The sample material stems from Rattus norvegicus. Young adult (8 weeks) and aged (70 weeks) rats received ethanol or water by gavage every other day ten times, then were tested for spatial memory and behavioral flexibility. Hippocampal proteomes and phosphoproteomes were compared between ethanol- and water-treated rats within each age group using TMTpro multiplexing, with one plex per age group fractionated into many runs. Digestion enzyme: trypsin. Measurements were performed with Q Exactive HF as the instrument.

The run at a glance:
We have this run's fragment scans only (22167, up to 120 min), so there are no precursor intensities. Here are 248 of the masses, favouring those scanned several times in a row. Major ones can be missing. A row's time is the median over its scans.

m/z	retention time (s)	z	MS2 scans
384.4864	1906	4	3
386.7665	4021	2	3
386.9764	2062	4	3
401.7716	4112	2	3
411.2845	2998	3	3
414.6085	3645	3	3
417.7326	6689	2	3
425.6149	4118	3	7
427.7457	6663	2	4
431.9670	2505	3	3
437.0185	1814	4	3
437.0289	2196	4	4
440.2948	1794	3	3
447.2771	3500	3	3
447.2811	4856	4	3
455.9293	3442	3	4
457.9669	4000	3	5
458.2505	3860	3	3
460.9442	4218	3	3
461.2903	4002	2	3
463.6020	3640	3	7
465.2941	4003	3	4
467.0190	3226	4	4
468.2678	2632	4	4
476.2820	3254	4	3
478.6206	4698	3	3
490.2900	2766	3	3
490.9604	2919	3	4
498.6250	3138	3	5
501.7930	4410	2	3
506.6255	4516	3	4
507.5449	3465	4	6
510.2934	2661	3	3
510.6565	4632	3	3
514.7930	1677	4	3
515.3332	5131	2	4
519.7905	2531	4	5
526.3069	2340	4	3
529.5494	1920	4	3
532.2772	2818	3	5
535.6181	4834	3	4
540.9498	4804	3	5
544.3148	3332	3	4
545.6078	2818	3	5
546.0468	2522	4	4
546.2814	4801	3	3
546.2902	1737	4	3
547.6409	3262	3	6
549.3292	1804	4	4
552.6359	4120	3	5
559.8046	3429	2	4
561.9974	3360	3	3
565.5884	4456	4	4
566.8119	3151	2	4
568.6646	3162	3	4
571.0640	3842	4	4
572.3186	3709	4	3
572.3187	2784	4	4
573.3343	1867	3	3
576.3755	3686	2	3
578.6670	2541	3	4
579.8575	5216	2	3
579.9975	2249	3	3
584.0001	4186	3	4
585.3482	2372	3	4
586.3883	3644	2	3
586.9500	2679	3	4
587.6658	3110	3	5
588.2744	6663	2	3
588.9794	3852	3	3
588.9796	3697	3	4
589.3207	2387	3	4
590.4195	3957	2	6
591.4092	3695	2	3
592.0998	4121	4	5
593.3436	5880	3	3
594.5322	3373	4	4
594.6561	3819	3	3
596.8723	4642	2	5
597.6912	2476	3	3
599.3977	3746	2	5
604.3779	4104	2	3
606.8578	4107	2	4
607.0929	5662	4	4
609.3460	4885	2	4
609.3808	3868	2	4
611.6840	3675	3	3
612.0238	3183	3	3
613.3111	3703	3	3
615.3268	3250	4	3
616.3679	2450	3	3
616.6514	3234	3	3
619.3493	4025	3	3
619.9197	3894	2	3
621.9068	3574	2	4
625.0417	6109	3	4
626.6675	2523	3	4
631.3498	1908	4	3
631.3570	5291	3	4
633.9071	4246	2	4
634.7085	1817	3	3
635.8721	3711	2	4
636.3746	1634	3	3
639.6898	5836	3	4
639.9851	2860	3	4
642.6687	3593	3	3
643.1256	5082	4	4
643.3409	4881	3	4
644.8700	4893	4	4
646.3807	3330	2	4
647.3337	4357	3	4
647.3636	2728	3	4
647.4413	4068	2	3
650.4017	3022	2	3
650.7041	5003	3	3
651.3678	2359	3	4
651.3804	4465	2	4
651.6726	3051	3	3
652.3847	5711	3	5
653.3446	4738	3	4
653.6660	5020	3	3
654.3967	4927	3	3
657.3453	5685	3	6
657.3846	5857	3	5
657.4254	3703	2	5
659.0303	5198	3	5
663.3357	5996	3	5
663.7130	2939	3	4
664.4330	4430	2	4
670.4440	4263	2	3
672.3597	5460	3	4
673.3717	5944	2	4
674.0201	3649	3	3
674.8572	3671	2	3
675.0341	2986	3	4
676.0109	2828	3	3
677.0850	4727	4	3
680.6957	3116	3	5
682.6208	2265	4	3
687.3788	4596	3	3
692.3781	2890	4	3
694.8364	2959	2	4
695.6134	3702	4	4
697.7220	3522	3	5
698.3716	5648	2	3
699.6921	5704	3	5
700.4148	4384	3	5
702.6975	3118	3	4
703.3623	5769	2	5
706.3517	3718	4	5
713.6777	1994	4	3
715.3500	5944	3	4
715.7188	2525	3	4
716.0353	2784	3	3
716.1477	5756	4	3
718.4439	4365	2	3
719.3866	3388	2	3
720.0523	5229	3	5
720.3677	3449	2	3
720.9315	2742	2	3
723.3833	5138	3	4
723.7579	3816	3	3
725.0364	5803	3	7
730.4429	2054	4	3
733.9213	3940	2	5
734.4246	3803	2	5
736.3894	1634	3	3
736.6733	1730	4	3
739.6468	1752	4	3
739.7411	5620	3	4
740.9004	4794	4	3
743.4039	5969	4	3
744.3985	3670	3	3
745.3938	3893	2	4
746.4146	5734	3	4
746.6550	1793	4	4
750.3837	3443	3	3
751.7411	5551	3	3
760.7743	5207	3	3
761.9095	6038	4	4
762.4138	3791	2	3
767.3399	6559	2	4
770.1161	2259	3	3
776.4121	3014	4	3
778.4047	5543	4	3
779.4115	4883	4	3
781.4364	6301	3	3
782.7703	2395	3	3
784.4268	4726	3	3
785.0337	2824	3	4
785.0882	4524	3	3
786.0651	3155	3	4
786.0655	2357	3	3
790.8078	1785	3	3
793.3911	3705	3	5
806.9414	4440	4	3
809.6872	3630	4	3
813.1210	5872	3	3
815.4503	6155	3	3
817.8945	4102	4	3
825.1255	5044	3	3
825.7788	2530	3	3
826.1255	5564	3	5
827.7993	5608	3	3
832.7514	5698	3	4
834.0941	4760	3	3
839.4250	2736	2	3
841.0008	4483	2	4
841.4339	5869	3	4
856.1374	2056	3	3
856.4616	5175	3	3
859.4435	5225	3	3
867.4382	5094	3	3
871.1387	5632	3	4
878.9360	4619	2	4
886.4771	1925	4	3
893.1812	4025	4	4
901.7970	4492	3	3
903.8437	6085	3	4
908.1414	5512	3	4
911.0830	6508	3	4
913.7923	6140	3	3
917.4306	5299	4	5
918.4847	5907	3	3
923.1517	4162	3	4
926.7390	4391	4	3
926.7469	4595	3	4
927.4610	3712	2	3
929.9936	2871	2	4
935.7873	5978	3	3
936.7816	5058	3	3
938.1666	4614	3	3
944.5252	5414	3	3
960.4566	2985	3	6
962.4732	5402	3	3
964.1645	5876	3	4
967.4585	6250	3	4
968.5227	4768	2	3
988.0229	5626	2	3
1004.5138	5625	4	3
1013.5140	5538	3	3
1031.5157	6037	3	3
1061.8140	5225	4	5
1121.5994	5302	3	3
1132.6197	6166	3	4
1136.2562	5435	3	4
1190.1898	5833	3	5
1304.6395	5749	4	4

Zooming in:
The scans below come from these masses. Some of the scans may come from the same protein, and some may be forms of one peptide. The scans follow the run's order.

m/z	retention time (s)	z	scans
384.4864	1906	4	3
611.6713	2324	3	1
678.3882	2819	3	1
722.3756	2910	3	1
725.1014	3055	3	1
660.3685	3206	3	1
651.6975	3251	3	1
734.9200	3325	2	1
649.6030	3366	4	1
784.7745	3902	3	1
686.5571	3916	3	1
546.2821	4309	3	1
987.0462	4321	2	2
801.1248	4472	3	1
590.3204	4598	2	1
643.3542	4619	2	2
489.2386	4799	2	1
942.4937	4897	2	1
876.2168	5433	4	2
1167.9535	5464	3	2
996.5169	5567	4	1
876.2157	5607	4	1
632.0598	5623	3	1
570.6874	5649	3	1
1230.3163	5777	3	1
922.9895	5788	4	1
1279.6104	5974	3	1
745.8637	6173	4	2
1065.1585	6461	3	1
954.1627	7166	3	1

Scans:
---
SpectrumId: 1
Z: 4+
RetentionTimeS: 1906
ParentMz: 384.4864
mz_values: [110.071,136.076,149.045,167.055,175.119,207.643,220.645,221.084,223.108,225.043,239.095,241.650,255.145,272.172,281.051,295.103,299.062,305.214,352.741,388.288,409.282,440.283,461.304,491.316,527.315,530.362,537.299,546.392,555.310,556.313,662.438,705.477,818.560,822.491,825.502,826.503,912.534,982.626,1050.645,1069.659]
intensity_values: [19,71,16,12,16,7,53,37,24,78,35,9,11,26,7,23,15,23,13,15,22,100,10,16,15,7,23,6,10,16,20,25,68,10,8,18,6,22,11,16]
What each peak is: 440.283 a1 | 136.076 Imm-Y | 272.172 y2 | 305.214 whole tag | 537.299 b2-H2O | 409.282 y4²⁺ | 175.119 y1 | 527.315 a2 | 352.741 y3²⁺ | 255.145 y2-NH3 | 555.310 b2
Assignment: [TMTpro]-YSYLK[TMTpro]PR - 99%
From: ATP synthase F(0) complex subunit e, mitochondrial (Atp5me, P29419)

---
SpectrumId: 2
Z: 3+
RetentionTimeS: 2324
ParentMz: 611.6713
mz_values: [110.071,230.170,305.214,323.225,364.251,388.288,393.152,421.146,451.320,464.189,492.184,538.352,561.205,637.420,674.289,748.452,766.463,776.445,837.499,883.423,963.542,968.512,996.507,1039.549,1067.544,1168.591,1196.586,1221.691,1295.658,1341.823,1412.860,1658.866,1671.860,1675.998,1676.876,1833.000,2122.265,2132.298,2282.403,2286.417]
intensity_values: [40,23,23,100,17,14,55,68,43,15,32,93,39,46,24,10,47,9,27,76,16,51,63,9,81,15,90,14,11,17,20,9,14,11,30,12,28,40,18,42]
What each peak is: 538.352 y2 | 1196.586 b9 | 1067.544 b8 | 883.423 b6 | 996.507 b7 | 968.512 a7 | 766.463 y4 | 637.420 y3 | 451.320 y1 | 110.071 Imm-H | 837.499 y5 | 305.214 whole tag | 1168.591 a9 | 1833.000 precursor | 1295.658 b10 | 748.452 y4-H2O | 1039.549 a8
Assignment: [TMTpro]-Q[Ammonia-loss]DGHASLAEVSK[TMTpro] - 65%
From: Calmin (Clmn, A0A8I5ZQ75), if the peptide is right

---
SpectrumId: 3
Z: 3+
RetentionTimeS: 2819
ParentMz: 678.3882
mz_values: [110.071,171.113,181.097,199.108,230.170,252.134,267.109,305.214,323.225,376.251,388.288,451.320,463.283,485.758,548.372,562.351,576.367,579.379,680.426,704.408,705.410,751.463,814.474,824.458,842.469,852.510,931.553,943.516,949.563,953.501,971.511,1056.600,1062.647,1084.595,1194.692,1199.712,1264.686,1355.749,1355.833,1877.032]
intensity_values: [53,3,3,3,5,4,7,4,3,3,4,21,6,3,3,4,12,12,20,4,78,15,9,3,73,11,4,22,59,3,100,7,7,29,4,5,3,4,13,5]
What each peak is: 971.511 b6 | 705.410 b4 | 842.469 b5 | 949.563 y6 | 110.071 Imm-H | 1084.595 b7 | 943.516 a6 | 451.320 y1 | 680.426 y3 | 751.463 y4 | 579.379 y2 | 576.367 b3 | 852.510 y5 | 814.474 a5 | 267.109 internal-EH | 1062.647 y7 | 1056.600 a7 | 463.283 b2 | 562.351 y2-NH3 | 305.214 whole tag | 931.553 y6-H2O | 1264.686 b9-H2O | 376.251 b1 | 199.108 internal-PT | 181.097 internal-PT-H2O | 171.113 internal-PT-CO | 548.372 a3 | 953.501 b6-H2O | 824.458 b5-H2O
Assignment: [TMTpro]-ASIEHELPTATQK[TMTpro] - 99%
From: Protein phosphatase 1 regulatory subunit 21 (Ppp1r21, F1LYZ8)

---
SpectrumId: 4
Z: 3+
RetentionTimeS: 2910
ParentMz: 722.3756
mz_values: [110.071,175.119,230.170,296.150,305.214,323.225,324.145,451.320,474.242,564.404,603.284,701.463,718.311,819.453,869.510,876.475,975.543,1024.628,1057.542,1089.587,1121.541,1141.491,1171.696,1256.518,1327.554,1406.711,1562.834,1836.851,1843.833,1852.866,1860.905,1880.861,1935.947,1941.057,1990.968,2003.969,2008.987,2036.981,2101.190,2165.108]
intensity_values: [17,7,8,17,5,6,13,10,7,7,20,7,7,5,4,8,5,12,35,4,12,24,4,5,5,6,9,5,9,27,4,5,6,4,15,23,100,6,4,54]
What each peak is: 2165.108 precursor | 1141.491 y9 | 603.284 y5 | 1024.628 b4 | 1562.834 b8 | 175.119 y1 | 474.242 y4 | 718.311 y6 | 1256.518 y10 | 1327.554 y11 | 305.214 whole tag | 1171.696 b5
Assignment: [TMTpro]-TK[TMTpro]ADFFEDENGQR - 99%
From: Fatty acid CoA ligase Acsl3 (Acsl3, Q63151)

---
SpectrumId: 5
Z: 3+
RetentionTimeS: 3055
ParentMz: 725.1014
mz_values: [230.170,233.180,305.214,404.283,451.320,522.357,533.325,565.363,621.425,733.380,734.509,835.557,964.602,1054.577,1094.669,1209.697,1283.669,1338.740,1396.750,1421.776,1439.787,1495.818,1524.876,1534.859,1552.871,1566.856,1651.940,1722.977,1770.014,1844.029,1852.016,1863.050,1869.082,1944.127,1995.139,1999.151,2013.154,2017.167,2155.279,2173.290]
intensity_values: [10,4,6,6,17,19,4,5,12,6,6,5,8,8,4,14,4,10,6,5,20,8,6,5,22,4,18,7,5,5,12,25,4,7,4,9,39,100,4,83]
What each peak is: 2173.290 precursor | 1552.871 b8 | 1439.787 b7 | 522.357 y2 | 1651.940 b9 | 451.320 y1 | 1209.697 b5 | 621.425 y3 | 1338.740 b6 | 964.602 y6 | 1722.977 b10 | 404.283 b1 | 734.509 y4 | 305.214 whole tag | 1524.876 a8 | 835.557 y5 | 1770.014 y10 | 1534.859 b8-H2O | 1421.776 b7-H2O | 1094.669 b4 | 533.325 b2
Assignment: [TMTpro]-VEK[TMTpro]EDETLVAK[TMTpro] - 99%
From: Selenoprotein O (Selenoo, B2GVA1)

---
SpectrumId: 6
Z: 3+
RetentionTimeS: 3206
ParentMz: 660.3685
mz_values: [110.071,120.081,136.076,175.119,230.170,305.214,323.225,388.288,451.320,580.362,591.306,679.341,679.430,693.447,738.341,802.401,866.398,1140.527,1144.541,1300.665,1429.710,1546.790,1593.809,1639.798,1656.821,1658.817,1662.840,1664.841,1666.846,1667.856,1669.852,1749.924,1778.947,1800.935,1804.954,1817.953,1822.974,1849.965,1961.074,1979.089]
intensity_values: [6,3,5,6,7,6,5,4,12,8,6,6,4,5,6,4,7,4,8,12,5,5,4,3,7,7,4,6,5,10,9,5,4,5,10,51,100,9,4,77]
What each peak is: no assignments
Assignment: not identified

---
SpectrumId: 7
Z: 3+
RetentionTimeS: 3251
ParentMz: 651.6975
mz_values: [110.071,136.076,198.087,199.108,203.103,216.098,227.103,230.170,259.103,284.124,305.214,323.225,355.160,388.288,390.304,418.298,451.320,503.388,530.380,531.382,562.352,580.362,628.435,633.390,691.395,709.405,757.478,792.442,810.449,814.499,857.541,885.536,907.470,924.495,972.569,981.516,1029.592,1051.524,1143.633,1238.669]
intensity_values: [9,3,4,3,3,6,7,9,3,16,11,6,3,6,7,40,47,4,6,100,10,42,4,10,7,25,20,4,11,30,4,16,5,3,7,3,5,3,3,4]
What each peak is: 531.382 b2 | 451.320 y1 | 580.362 y2 | 418.298 b1 | 814.499 b5 | 709.405 y3 | 757.478 b4 | 885.536 b6 | 284.124 internal-PEG | 810.449 y4 | 305.214 whole tag | 562.352 y2-H2O | 390.304 a1 | 972.569 b7 | 227.103 internal-PE | 691.395 y3-H2O | 216.098 internal-NT | 907.470 y5-NH3 | 1029.592 b8 | 792.442 y4-H2O | 857.541 a6 | 503.388 a2 | 198.087 internal-NT-H2O | 628.435 b3 | 199.108 internal-PE-CO | 1143.633 b9 | 924.495 y5 | 1051.524 y7-NH3 | 355.160 internal-PEGA | 981.516 y6 | 259.103 internal-SGN
Assignment: [TMTpro]-IIPEGASGNTEEK[TMTpro] - 99%
From: G protein-coupled receptor associated sorting protein 2 (Gprasp2, D4A542)

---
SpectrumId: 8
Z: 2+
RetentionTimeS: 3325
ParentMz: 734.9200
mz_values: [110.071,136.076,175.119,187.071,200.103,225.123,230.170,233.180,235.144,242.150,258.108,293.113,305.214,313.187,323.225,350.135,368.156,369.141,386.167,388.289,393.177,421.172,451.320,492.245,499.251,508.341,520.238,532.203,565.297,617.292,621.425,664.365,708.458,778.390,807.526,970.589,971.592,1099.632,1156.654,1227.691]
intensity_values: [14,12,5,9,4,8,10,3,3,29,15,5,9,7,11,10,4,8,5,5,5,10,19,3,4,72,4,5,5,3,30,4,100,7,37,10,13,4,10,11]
What each peak is: 708.458 y4 | 508.341 y2 | 807.526 y5 | 621.425 y3 | 242.150 b2 | 451.320 y1 | 258.108 internal-AGE | 136.076 Imm-Y | 1227.691 y9 | 421.172 internal-AGEY | 1156.654 y8 | 970.589 y6 | 350.135 internal-GEY | 187.071 internal-GE | 305.214 whole tag | 225.123 b2-NH3 | 313.187 b3 | 386.167 internal-QAGE | 293.113 internal-EY | 200.103 internal-QA | 1099.632 y7 | 499.251 b5
Assignment: LQAGEYVSLGK[TMTpro] - 99%
From: Fatty acid CoA ligase Acsl3 (Acsl3, Q63151) (or a close relative)

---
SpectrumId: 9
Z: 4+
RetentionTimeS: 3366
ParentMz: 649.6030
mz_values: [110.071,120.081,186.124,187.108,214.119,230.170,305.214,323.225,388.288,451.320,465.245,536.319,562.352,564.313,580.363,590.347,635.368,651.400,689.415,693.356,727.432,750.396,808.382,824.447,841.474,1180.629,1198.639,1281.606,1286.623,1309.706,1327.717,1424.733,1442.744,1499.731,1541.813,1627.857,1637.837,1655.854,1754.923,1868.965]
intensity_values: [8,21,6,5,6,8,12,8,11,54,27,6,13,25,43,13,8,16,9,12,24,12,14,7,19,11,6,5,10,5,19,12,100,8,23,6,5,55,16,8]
What each peak is: 1442.744 b7 | 1655.854 b9 | 451.320 y1 | 580.363 y2 | 465.245 b1 | 564.313 b2 | 727.432 y3 | 1541.813 b8 | 120.081 Imm-F | 841.474 y4 | 1327.717 b6 | 1754.923 b10 | 808.382 b4 | 562.352 y2-H2O | 1424.733 b7-H2O | 305.214 whole tag | 750.396 internal-DSK[TMTpro]D | 693.356 b3 | 635.368 internal-DSK[TMTpro] | 1868.965 b11 | 824.447 y4-NH3 | 214.119 internal-VN | 1627.857 a9 | 536.319 a2 | 186.124 internal-VN-CO | 1309.706 b6-H2O | 1637.837 b9-H2O
Assignment: [TMTpro]-C[Carbamidomethyl]VEDSK[TMTpro]DVNVNFEK[TMTpro] - 99%
From: Prostaglandin E synthase 3 (Ptges3, P83868)

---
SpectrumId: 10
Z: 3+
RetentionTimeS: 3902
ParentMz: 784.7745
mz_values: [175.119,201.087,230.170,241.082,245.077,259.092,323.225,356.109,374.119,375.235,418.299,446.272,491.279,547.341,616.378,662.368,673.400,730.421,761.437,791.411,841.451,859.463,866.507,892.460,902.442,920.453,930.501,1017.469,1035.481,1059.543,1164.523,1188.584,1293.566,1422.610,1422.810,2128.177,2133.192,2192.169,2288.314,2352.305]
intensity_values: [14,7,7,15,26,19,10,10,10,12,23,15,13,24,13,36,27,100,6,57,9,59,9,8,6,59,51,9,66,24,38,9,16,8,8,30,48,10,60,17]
What each peak is: 930.501 y8 | 2352.305 precursor | 175.119 y1 | 866.507 y8-CH4SO | 1422.810 b7 | 761.437 b4
Assignment: [TMTpro]-EVLDK[TMTpro]NDM[Oxidation]VELLGPR - 35%
From: AFG3 like matrix AAA peptidase subunit 2 (Afg3l2, F1LN92), if the peptide is right

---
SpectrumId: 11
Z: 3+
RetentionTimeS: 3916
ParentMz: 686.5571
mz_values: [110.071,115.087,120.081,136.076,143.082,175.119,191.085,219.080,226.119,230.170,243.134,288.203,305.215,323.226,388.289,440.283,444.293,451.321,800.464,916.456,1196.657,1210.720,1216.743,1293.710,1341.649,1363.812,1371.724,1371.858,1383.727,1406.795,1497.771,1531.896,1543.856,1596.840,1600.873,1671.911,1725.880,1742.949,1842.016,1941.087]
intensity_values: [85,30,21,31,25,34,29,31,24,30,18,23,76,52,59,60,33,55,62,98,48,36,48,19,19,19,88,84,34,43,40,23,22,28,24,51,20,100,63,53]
What each peak is: no assignments
Assignment: none found

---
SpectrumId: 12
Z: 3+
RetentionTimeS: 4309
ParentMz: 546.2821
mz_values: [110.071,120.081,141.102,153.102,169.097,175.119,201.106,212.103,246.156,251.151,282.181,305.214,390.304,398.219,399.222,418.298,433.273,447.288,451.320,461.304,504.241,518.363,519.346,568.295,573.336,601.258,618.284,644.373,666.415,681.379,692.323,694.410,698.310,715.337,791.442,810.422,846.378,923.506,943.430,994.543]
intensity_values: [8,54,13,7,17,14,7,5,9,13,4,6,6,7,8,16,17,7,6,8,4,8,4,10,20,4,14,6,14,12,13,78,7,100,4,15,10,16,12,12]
What each peak is: 715.337 y6 | 694.410 b3 | 120.081 Imm-F | 418.298 b1 | 618.284 y5 | 666.415 a3 | 175.119 y1 | 943.430 y8 | 846.378 y7 | 246.156 y2 | 698.310 y6-NH3 | 305.214 whole tag | 390.304 a1 | 212.103 internal-PN | 601.258 y5-NH3 | 504.241 y4 | 519.346 a2
Assignment: [TMTpro]-IEFPMPNEEAR - 99%
From: 26S proteasome regulatory subunit 6A (Psmc3, Q63569)

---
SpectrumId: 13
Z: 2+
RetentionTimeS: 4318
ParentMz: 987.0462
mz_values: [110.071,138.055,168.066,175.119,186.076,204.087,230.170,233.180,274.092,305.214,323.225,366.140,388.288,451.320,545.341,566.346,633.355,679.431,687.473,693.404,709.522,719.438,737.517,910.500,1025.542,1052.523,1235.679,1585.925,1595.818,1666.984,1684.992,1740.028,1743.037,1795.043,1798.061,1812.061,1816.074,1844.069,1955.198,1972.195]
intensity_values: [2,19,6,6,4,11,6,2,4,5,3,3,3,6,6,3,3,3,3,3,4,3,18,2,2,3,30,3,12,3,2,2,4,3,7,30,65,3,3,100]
What each peak is: 451.320 y1 | 305.214 whole tag
Assignment: [TMTpro]-EFGEEALNSLQK[TMTpro] - 60%
From: ADP-ribose pyrophosphatase, mitochondrial (Nudt9, Q5XIG0), if the peptide is right

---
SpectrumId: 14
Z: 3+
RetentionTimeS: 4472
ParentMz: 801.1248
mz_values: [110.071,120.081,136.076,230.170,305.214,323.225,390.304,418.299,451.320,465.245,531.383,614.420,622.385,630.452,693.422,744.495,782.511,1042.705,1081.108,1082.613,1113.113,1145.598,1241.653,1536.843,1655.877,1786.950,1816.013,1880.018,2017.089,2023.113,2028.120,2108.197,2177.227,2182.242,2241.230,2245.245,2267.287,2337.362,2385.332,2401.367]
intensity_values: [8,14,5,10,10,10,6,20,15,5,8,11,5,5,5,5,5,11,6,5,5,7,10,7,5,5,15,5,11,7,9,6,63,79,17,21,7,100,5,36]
What each peak is: 2401.367 precursor | 418.299 b1 | 1816.013 b13-CH4SO | 451.320 y1 | 1241.653 y8 | 305.214 whole tag | 531.383 b2 | 390.304 a1 | 744.495 b4 | 630.452 b3 | 136.076 Imm-Y | 1880.018 b13
Assignment: [TMTpro]-LIVNLM[Oxidation]RPLAYC[Carbamidomethyl]DAK[TMTpro] - 90%
From: Annexin A6 (Anxa6, P48037)

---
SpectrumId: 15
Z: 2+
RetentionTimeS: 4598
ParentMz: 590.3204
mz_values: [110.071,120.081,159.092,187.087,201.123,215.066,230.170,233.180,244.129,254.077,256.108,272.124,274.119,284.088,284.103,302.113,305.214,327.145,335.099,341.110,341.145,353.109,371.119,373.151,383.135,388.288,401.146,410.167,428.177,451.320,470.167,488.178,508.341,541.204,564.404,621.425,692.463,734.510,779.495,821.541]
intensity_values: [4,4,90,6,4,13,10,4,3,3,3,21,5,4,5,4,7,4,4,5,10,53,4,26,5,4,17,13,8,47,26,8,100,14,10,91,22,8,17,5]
What each peak is: 508.341 y2 | 621.425 y3 | 159.092 Imm-W | 451.320 y1 | 373.151 a3 | 470.167 b4-H2O | 692.463 y4 | 401.146 b3 | 779.495 y5 | 541.204 b5-H2O | 215.066 b2 | 488.178 b4 | 305.214 whole tag | 383.135 b3-H2O | 274.119 internal-WS | 302.113 internal-DW | 256.108 internal-WS-H2O
Assignment: [Acetyl]-GDWSALGK[TMTpro] - 99%
From: Gap junction alpha-1 protein (Gja1, P08050)

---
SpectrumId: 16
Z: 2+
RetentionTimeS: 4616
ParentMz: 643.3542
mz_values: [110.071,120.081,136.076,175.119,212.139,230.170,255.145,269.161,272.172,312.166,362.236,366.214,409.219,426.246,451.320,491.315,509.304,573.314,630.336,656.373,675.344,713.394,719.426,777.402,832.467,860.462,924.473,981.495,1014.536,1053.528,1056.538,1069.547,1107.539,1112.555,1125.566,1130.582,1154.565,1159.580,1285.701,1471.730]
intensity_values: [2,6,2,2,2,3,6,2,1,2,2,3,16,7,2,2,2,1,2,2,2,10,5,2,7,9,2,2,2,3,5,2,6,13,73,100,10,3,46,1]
What each peak is: 1285.701 precursor | 409.219 y4-NH3 | 713.394 b4 | 860.462 b5 | 832.467 a5 | 426.246 y4 | 255.145 y2-NH3 | 120.081 Imm-F | 509.304 b2 | 312.166 y3-NH3 | 924.473 y8 | 656.373 b3 | 175.119 y1 | 630.336 y6 | 777.402 y7 | 362.236 b1 | 1014.536 b7 | 573.314 y5 | 272.172 y2
Assignment: [TMTpro]-GFFGFPGPR - 99%
From: HCLS1-associated protein X-1 (Hax1, Q7TSE9)

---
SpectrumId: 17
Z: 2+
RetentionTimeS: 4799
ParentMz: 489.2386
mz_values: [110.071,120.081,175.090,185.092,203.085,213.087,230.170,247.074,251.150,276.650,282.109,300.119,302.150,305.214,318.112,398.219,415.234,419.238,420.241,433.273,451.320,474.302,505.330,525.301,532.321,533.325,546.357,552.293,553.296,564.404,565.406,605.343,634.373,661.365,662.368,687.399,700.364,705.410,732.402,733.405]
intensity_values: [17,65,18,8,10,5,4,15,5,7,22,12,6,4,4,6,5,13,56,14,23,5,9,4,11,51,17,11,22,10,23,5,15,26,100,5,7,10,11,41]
What each peak is: no assignments
Assignment: no reliable match

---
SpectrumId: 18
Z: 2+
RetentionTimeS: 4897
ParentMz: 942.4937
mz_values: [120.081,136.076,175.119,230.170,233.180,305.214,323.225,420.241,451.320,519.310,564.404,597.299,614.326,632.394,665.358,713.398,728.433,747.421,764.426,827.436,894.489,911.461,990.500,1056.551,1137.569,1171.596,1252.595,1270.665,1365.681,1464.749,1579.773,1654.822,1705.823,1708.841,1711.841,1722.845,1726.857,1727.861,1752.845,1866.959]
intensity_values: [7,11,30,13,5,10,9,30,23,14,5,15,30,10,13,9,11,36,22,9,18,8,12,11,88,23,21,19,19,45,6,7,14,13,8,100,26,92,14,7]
What each peak is: 1137.569 y9 | 1464.749 y12 | 747.421 b4 | 175.119 y1 | 614.326 y5 | 420.241 b1 | 1171.596 b7 | 1252.595 y10 | 1270.665 b8 | 1365.681 y11 | 894.489 b5 | 597.299 y5-NH3 | 519.310 b2 | 990.500 y8 | 136.076 Imm-Y | 632.394 b3 | 305.214 whole tag | 827.436 y7 | 713.398 y6 | 120.081 Imm-F
Assignment: [TMTpro]-DVLDFYNVPVQDR - 99%
From: Large ribosomal subunit protein mL50 (ENSRNOG00000068816, A0A8I6AF38)

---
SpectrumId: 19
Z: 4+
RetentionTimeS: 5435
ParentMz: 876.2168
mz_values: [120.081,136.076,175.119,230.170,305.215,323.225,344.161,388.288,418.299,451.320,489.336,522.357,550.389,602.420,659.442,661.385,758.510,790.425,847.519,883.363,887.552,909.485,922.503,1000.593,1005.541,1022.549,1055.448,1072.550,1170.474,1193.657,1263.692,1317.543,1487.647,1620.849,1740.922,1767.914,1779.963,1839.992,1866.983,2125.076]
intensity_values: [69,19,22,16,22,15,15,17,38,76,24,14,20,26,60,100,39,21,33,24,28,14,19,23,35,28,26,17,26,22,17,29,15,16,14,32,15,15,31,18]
What each peak is: 451.320 y1 | 120.081 Imm-F | 659.442 b4 | 758.510 b5 | 418.299 b1 | 887.552 b6 | 602.420 b3 | 489.336 b2 | 305.215 whole tag | 550.389 y2 | 136.076 Imm-Y | 1263.692 b10 | 1072.550 y6 | 909.485 y5
Assignment: [TMTpro]-LAIGVEGGFDLTEDK[TMTpro]FEYDEDVK[TMTpro] - 99%
From: Ubiquitin carboxyl-terminal hydrolase (Usp5, A6ILL7)

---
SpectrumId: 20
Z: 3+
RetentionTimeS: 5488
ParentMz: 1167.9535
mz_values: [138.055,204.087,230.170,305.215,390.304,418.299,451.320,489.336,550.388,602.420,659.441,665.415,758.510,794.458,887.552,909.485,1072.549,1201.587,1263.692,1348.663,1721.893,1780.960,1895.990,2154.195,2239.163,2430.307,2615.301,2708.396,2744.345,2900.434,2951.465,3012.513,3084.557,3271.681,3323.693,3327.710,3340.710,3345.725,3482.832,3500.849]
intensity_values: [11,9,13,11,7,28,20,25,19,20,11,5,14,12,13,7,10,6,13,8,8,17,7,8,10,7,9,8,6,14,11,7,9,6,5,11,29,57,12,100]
Same neutral mass as scan 19, in a different charge state. Shared peaks include that scan's b4, b5, b6, b10, y1, y2, y5 and y6.
What each peak is: 418.299 b1 | 489.336 b2 | 451.320 y1 | 602.420 b3 | 550.388 y2 | 1780.960 y9 | 2900.434 y20 | 758.510 b5 | 1263.692 b10 | 887.552 b6 | 794.458 y4 | 659.441 b4 | 305.215 whole tag | 2239.163 y13 | 1072.549 y6 | 3084.557 y22 | 2615.301 y17 | 2708.396 b19 | 1721.893 b14 | 2154.195 b15 | 1348.663 y8 | 390.304 a1 | 2430.307 b17 | 1895.990 y10 | 909.485 y5 | 2744.345 y18 | 1201.587 y7 | 665.415 y3
Assignment: [TMTpro]-LAIGVEGGFDLTEDK[TMTpro]FEYDEDVK[TMTpro] - 99%
From: Ubiquitin carboxyl-terminal hydrolase (Usp5, A6ILL7)

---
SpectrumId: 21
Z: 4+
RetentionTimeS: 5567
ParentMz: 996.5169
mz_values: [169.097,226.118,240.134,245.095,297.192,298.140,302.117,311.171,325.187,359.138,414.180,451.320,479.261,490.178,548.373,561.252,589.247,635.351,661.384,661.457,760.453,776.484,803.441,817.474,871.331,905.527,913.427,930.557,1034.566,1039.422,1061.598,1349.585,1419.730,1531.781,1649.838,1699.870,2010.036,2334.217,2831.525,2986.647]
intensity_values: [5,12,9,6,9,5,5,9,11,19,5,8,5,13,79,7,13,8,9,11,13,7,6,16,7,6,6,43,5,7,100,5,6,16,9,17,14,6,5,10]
What each peak is: 1061.598 b7 | 548.373 y2 | 930.557 b6 | 359.138 internal-PM[Oxidation]GG | 1699.870 y13 | 817.474 b5 | 1531.781 y11 | 2010.036 y17 | 490.178 internal-PM[Oxidation]GGM | 589.247 internal-PM[Oxidation]GGMV | 760.453 b4 | 226.118 internal-PGA | 661.457 y3 | 325.187 internal-VPGA | 1649.838 b13 | 661.384 b3 | 240.134 internal-PAA | 311.171 internal-PAAA | 451.320 y1 | 776.484 y4 | 1419.730 b11 | 245.095 internal-PM[Oxidation] | 905.527 y5 | 2334.217 y21 | 1034.566 y6 | 479.261 internal-PAAAPA | 298.140 internal-APE | 169.097 internal-PA | 302.117 internal-PM[Oxidation]G
Assignment: [TMTpro]-IQDVGLMPM[Oxidation]GGMVPGAVPAAAPAPEAAEEEDLPK[TMTpro] - 85%
From: Large ribosomal subunit protein bL12m (Mrpl12, D3ZXF9)

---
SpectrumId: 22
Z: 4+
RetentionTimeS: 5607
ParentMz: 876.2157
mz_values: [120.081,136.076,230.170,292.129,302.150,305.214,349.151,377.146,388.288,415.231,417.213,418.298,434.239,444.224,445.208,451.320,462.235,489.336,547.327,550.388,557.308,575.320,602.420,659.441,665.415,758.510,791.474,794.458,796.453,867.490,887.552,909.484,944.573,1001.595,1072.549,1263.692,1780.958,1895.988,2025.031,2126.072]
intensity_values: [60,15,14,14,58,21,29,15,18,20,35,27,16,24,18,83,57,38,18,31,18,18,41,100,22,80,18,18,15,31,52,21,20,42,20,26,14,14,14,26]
The same precursor as scan 19, but 3 min later. The peaks in common include that scan's b4, b5, b6, b10, y1, y2, y5 and y6.
What each peak is: 659.441 b4 | 451.320 y1 | 758.510 b5 | 120.081 Imm-F | 887.552 b6 | 1001.595 b8 | 602.420 b3 | 489.336 b2 | 550.388 y2 | 418.298 b1 | 1263.692 b10 | 2126.072 y12 | 665.415 y3 | 909.484 y5 | 305.214 whole tag | 1072.549 y6 | 944.573 b7 | 794.458 y4 | 136.076 Imm-Y | 377.146 internal-GGFD | 1895.988 y10 | 1780.958 y9 | 2025.031 y11
Assignment: [TMTpro]-LAIGVEGGFDLTEDK[TMTpro]FEYDEDVK[TMTpro] - 99%
From: Ubiquitin carboxyl-terminal hydrolase (Usp5, A6ILL7)

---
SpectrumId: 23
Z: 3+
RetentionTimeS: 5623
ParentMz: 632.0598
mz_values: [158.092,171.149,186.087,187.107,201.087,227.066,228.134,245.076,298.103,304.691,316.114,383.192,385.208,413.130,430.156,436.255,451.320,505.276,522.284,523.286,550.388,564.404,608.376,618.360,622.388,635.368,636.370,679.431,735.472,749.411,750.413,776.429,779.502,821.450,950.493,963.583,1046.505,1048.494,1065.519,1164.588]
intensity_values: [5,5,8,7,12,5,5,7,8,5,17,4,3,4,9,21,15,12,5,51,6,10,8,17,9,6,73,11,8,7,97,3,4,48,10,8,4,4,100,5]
What each peak is: 451.320 y1 | 564.404 y2 | 622.388 b3 | 735.472 b4 | 963.583 b6
Assignment: [TMTpro]-GLFIIDPNGVIK[TMTpro] - 90%
From: Thioredoxin-dependent peroxide reductase, mitochondrial (Prdx3, Q9Z0V6)

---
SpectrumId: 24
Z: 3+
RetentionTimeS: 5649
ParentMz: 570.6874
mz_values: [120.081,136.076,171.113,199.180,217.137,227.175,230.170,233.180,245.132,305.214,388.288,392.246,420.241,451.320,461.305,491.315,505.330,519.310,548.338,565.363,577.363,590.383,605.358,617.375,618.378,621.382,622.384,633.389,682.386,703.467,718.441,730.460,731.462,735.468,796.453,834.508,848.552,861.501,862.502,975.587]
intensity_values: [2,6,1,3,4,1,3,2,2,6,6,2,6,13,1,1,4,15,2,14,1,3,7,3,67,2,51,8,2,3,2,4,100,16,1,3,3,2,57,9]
What each peak is: 731.462 b4 | 618.378 b3 | 862.502 b5 | 622.384 y3 | 735.468 y4 | 519.310 b2 | 565.363 y2 | 451.320 y1 | 975.587 b6 | 605.358 y3-NH3 | 305.214 whole tag | 420.241 b1 | 217.137 internal-IM-CO | 848.552 y5 | 703.467 a4 | 834.508 a5 | 590.383 a3 | 199.180 internal-LL-CO | 245.132 internal-IM | 718.441 y4-NH3 | 392.246 a1 | 548.338 y2-NH3 | 491.315 a2 | 227.175 internal-LL | 171.113 internal-LG
Assignment: [TMTpro]-DVVIMLLGNK[TMTpro] - 50%; [TMTpro]-DVVLMLLGNK[TMTpro] - 50%
I/L variants: identical fragment masses.
From: Ras-related protein Rab-26 (Rab26, P51156)

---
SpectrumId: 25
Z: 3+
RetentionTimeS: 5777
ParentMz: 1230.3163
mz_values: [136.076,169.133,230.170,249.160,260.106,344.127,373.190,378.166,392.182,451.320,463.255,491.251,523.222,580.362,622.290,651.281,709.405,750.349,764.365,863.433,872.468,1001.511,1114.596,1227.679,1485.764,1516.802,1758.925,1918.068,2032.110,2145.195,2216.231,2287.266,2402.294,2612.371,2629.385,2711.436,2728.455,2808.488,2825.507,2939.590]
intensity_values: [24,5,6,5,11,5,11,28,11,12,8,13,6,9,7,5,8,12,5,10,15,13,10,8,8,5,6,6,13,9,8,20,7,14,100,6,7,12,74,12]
What each peak is: 378.166 b3 | 136.076 Imm-Y | 2287.266 y14 | 872.468 y4 | 2612.371 y17-H2O | 2032.110 y11 | 1001.511 y5 | 491.251 b4 | 2808.488 y19-H2O | 750.349 b6 | 451.320 y1 | 2939.590 y20 | 392.182 internal-DYI | 260.106 internal-MQ | 373.190 internal-IMQ | 863.433 b7 | 1114.596 y6 | 2145.195 y12 | 580.362 y2 | 463.255 a4 | 2216.231 y13 | 709.405 y3 | 1227.679 y7 | 1485.764 y9 | 622.290 b5 | 2402.294 y15 | 1918.068 y10 | 2711.436 y18-H2O | 523.222 internal-DYIM | 344.127 internal-PMD
Assignment: VDYIMQLPVPMDAALNK[TMTpro]EELLEYEEK[TMTpro] - 99%
From: Ubiquitin carboxyl-terminal hydrolase (Usp5, A6ILL7)

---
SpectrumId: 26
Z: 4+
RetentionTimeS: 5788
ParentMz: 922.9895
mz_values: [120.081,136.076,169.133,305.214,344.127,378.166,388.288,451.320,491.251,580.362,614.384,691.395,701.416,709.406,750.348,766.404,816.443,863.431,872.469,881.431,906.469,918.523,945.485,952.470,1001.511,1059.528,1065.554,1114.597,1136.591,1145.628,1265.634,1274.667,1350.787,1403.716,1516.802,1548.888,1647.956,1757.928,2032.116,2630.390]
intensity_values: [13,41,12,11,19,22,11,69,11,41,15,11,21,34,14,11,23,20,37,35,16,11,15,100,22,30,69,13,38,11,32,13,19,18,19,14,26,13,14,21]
Same neutral mass as scan 25, at another charge and at about the same time. The peaks in common include that scan's b7, y1, y2, y3, y4, y5, y6 and y11.
What each peak is: 451.320 y1 | 580.362 y2 | 136.076 Imm-Y | 872.469 y4 | 709.406 y3 | 1001.511 y5 | 378.166 b3 | 2630.390 y17 | 863.431 b7 | 344.127 internal-PMD | 2032.116 y11 | 750.348 b6 | 1114.597 y6 | 305.214 whole tag | 491.251 b4 | 691.395 y3-H2O
Assignment: VDYIMQLPVPMDAALNK[TMTpro]EELLEYEEK[TMTpro] - 90%
From: Ubiquitin carboxyl-terminal hydrolase (Usp5, A6ILL7)

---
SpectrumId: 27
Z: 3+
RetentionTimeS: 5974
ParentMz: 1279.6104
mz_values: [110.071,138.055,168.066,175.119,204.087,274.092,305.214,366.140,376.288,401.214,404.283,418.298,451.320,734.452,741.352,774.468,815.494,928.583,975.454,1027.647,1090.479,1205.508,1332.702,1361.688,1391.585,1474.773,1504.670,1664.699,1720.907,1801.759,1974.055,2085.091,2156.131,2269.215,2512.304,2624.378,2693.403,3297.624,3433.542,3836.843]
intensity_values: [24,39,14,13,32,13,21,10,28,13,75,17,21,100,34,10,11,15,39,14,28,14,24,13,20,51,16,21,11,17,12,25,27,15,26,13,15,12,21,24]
What each peak is: 404.283 b1 | 975.454 y8 | 741.352 y6 | 1090.479 y9 | 376.288 a1 | 110.071 Imm-H | 3433.542 y29 | 1664.699 y13 | 305.214 whole tag | 1391.585 y11 | 1801.759 y14 | 1504.670 y12 | 928.583 b7 | 1205.508 y10 | 1027.647 b8 | 401.214 y3 | 175.119 y1 | 815.494 b6
Assignment: [TMTpro]-VPVGTGLVFDEQLNDFHC[Carbamidomethyl]LWDDSFPENPER - 90%
From: Protein deacetylase HDAC6 (Hdac6, A0A8I6GM68)
Probably co-isolated: [TMTpro]-ILNENTEENLFVVHQAIQDLSLQETSAEDTVFQEGHPWK[TMTpro] (4+, m/z 1280.15): 451.320 y1 | 734.452 y3 | 774.468 b4 | 1332.702 y8 | 1361.688 b9 | 1474.773 b10 | 1720.907 b12 | 2085.091 b15 | 2156.131 b16 | 2269.215 b17 | 2512.304 b19

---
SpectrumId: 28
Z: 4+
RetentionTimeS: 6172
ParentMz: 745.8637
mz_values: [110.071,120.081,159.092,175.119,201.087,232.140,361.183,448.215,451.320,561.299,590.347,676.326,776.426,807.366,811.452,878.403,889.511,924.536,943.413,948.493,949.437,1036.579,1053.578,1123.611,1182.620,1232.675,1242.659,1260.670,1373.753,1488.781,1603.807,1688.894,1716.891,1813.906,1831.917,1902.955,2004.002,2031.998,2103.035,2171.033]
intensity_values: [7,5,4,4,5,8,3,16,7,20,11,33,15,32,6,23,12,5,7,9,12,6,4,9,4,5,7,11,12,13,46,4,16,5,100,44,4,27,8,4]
What each peak is: 1831.917 b13 | 1603.807 b11 | 1902.955 b14 | 676.326 y6 | 807.366 y7 | 2031.998 b15 | 878.403 y8 | 561.299 y5 | 1716.891 b12 | 448.215 y4 | 776.426 b4 | 1488.781 b10 | 949.437 y9 | 1373.753 b9 | 889.511 b5 | 1260.670 b8 | 590.347 b3 | 1123.611 b7 | 232.140 y2 | 2103.035 b16 | 1242.659 b8-H2O | 110.071 Imm-H | 1036.579 b6 | 201.087 internal-AE | 1232.675 a8 | 1813.906 b13-H2O | 120.081 Imm-F | 1688.894 a12 | 159.092 Imm-W | 2004.002 a15 | 175.119 y1 | 361.183 y3
Assignment: [TMTpro]-AVDWIFSHIDDLDAEAAMDISEGR - 99%
From: Ubiquitin carboxyl-terminal hydrolase (Usp5, A6ILL7)

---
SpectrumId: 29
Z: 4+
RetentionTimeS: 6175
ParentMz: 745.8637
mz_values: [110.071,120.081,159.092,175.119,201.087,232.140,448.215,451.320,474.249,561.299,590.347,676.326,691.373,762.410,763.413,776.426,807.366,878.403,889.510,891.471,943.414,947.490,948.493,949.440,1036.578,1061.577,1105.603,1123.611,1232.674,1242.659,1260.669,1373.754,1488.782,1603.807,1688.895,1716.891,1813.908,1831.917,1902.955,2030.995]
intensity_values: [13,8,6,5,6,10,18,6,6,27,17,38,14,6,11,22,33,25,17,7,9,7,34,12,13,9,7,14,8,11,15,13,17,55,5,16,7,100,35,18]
Same precursor as scan 28 and at about the same time. The peaks in common include scan 28's y1, y2, y4, y5, y6, y7, y8 and y9.
What each peak is: 1831.917 b13 | 1603.807 b11 | 676.326 y6 | 1902.955 b14 | 807.366 y7 | 561.299 y5 | 878.403 y8 | 776.426 b4 | 448.215 y4 | 590.347 b3 | 1488.782 b10 | 889.510 b5 | 1716.891 b12 | 1260.669 b8 | 1123.611 b7 | 1036.578 b6 | 110.071 Imm-H | 1373.754 b9 | 949.440 y9 | 1242.659 b8-H2O | 232.140 y2 | 120.081 Imm-F | 1232.674 a8 | 1105.603 b7-H2O | 1813.908 b13-H2O | 159.092 Imm-W | 201.087 internal-AE | 175.119 y1 | 1688.895 a12
Assignment: [TMTpro]-AVDWIFSHIDDLDAEAAMDISEGR - 99%
From: Ubiquitin carboxyl-terminal hydrolase (Usp5, A6ILL7)

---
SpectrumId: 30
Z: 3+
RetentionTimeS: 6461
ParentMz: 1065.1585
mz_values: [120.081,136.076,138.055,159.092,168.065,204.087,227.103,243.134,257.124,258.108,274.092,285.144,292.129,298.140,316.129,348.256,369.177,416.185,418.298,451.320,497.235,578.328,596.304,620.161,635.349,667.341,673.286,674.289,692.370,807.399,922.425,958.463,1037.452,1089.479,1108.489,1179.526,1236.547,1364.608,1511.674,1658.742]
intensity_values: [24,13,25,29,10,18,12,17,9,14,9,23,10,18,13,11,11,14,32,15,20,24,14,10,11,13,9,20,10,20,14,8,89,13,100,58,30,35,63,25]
What each peak is: 1108.489 b8 | 1037.452 b7 | 1511.674 b12 | 1179.526 b9 | 1364.608 b11 | 418.298 b1 | 1236.547 b10 | 159.092 Imm-W | 1658.742 b13 | 120.081 Imm-F | 578.328 b2 | 807.399 b5 | 497.235 internal-PEAAQ | 298.140 internal-PEA | 243.134 y2-H2O | 258.108 internal-DAA | 922.425 b6 | 596.304 internal-PEAAQV | 316.129 internal-WE | 136.076 Imm-Y | 227.103 internal-PE | 369.177 internal-PEAA | 635.349 b3 | 692.370 b4 | 292.129 internal-YQ | 257.124 internal-AGQ
Assignment: [TMTpro]-LC[Carbamidomethyl]GGDDDAAGQFFPEAAQVAYQMWEL - 99%
From: Annexin A6 (Anxa6, P48037)

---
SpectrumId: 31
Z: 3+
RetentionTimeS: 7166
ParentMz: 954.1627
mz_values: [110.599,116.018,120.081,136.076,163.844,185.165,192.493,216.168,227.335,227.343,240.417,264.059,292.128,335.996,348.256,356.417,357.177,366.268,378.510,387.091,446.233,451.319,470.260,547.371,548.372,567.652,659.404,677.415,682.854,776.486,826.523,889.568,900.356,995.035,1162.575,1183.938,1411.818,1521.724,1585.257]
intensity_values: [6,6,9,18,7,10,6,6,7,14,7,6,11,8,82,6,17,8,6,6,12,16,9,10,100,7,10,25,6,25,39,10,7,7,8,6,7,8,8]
What each peak is: no assignments
Assignment: unknown

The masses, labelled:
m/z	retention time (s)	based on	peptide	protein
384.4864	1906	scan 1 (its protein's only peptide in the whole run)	[TMTpro]-YSYLK[TMTpro]PR	Atp5me (rests on one peptide)
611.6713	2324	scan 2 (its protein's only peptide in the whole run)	[TMTpro]-Q[Ammonia-loss]DGHASLAEVSK[TMTpro] (uncertain)	Clmn, if the peptide is right (rests on one peptide)
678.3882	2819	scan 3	[TMTpro]-ASIEHELPTATQK[TMTpro]	Ppp1r21
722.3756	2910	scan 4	[TMTpro]-TK[TMTpro]ADFFEDENGQR	Acsl3
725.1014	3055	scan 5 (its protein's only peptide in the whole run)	[TMTpro]-VEK[TMTpro]EDETLVAK[TMTpro]	Selenoo (rests on one peptide)
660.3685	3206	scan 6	not assigned	-
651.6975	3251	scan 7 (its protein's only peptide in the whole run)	[TMTpro]-IIPEGASGNTEEK[TMTpro]	Gprasp2 (rests on one peptide)
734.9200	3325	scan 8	LQAGEYVSLGK[TMTpro]	Acsl3 (or a close relative)
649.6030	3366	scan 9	[TMTpro]-C[Carbamidomethyl]VEDSK[TMTpro]DVNVNFEK[TMTpro]	Ptges3
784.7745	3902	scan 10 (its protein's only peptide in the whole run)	[TMTpro]-EVLDK[TMTpro]NDM[Oxidation]VELLGPR (only a guess)	Afg3l2, if the peptide is right (rests on one peptide)
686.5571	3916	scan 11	not assigned	-
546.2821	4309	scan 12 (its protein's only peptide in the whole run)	[TMTpro]-IEFPMPNEEAR	Psmc3 (rests on one peptide)
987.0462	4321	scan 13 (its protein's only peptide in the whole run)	[TMTpro]-EFGEEALNSLQK[TMTpro] (uncertain)	Nudt9, if the peptide is right (rests on one peptide)
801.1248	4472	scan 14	[TMTpro]-LIVNLM[Oxidation]RPLAYC[Carbamidomethyl]DAK[TMTpro]	Anxa6
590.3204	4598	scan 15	[Acetyl]-GDWSALGK[TMTpro]	Gja1
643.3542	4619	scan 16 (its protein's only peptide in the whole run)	[TMTpro]-GFFGFPGPR	Hax1 (rests on one peptide)
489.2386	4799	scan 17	not assigned	-
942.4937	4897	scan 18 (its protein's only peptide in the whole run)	[TMTpro]-DVLDFYNVPVQDR	Large ribosomal subunit protein mL50 (A0A8I6AF38) (rests on one peptide)
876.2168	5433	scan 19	[TMTpro]-LAIGVEGGFDLTEDK[TMTpro]FEYDEDVK[TMTpro]	Usp5
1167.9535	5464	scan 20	[TMTpro]-LAIGVEGGFDLTEDK[TMTpro]FEYDEDVK[TMTpro]	Usp5
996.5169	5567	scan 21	[TMTpro]-IQDVGLMPM[Oxidation]GGMVPGAVPAAAPAPEAAEEEDLPK[TMTpro]	Mrpl12
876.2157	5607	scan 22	[TMTpro]-LAIGVEGGFDLTEDK[TMTpro]FEYDEDVK[TMTpro]	Usp5
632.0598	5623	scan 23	[TMTpro]-GLFIIDPNGVIK[TMTpro]	Prdx3
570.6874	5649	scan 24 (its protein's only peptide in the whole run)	[TMTpro]-DVVIMLLGNK[TMTpro] (I or L uncertain)	Rab26 (rests on one peptide)
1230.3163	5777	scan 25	VDYIMQLPVPMDAALNK[TMTpro]EELLEYEEK[TMTpro]	Usp5
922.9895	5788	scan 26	VDYIMQLPVPMDAALNK[TMTpro]EELLEYEEK[TMTpro]	Usp5
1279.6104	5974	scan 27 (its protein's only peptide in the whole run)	[TMTpro]-VPVGTGLVFDEQLNDFHC[Carbamidomethyl]LWDDSFPENPER	Hdac6 (rests on one peptide)
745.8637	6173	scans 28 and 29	[TMTpro]-AVDWIFSHIDDLDAEAAMDISEGR	Usp5
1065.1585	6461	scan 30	[TMTpro]-LC[Carbamidomethyl]GGDDDAAGQFFPEAAQVAYQMWEL	Anxa6
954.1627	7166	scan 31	not assigned	-

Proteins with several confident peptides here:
- Scans 4 and 8: 2 peptides of Fatty acid CoA ligase Acsl3 (Acsl3, Q63151). These scans cover residues 546-558 and 586-596 of its 720 residues. 1 of the peptides could also come from a close relative.
- Scans 14 and 30: 2 peptides of Annexin A6 (Anxa6, P48037). These scans cover residues 85-99 and 320-345 of its 673 residues.
- Scans 19, 20, 22, 25, 26, 28 and 29: 3 peptides of Ubiquitin carboxyl-terminal hydrolase (Usp5, A6ILL7). These scans cover residues 99-121, 483-508 and 755-778 of its 858 residues.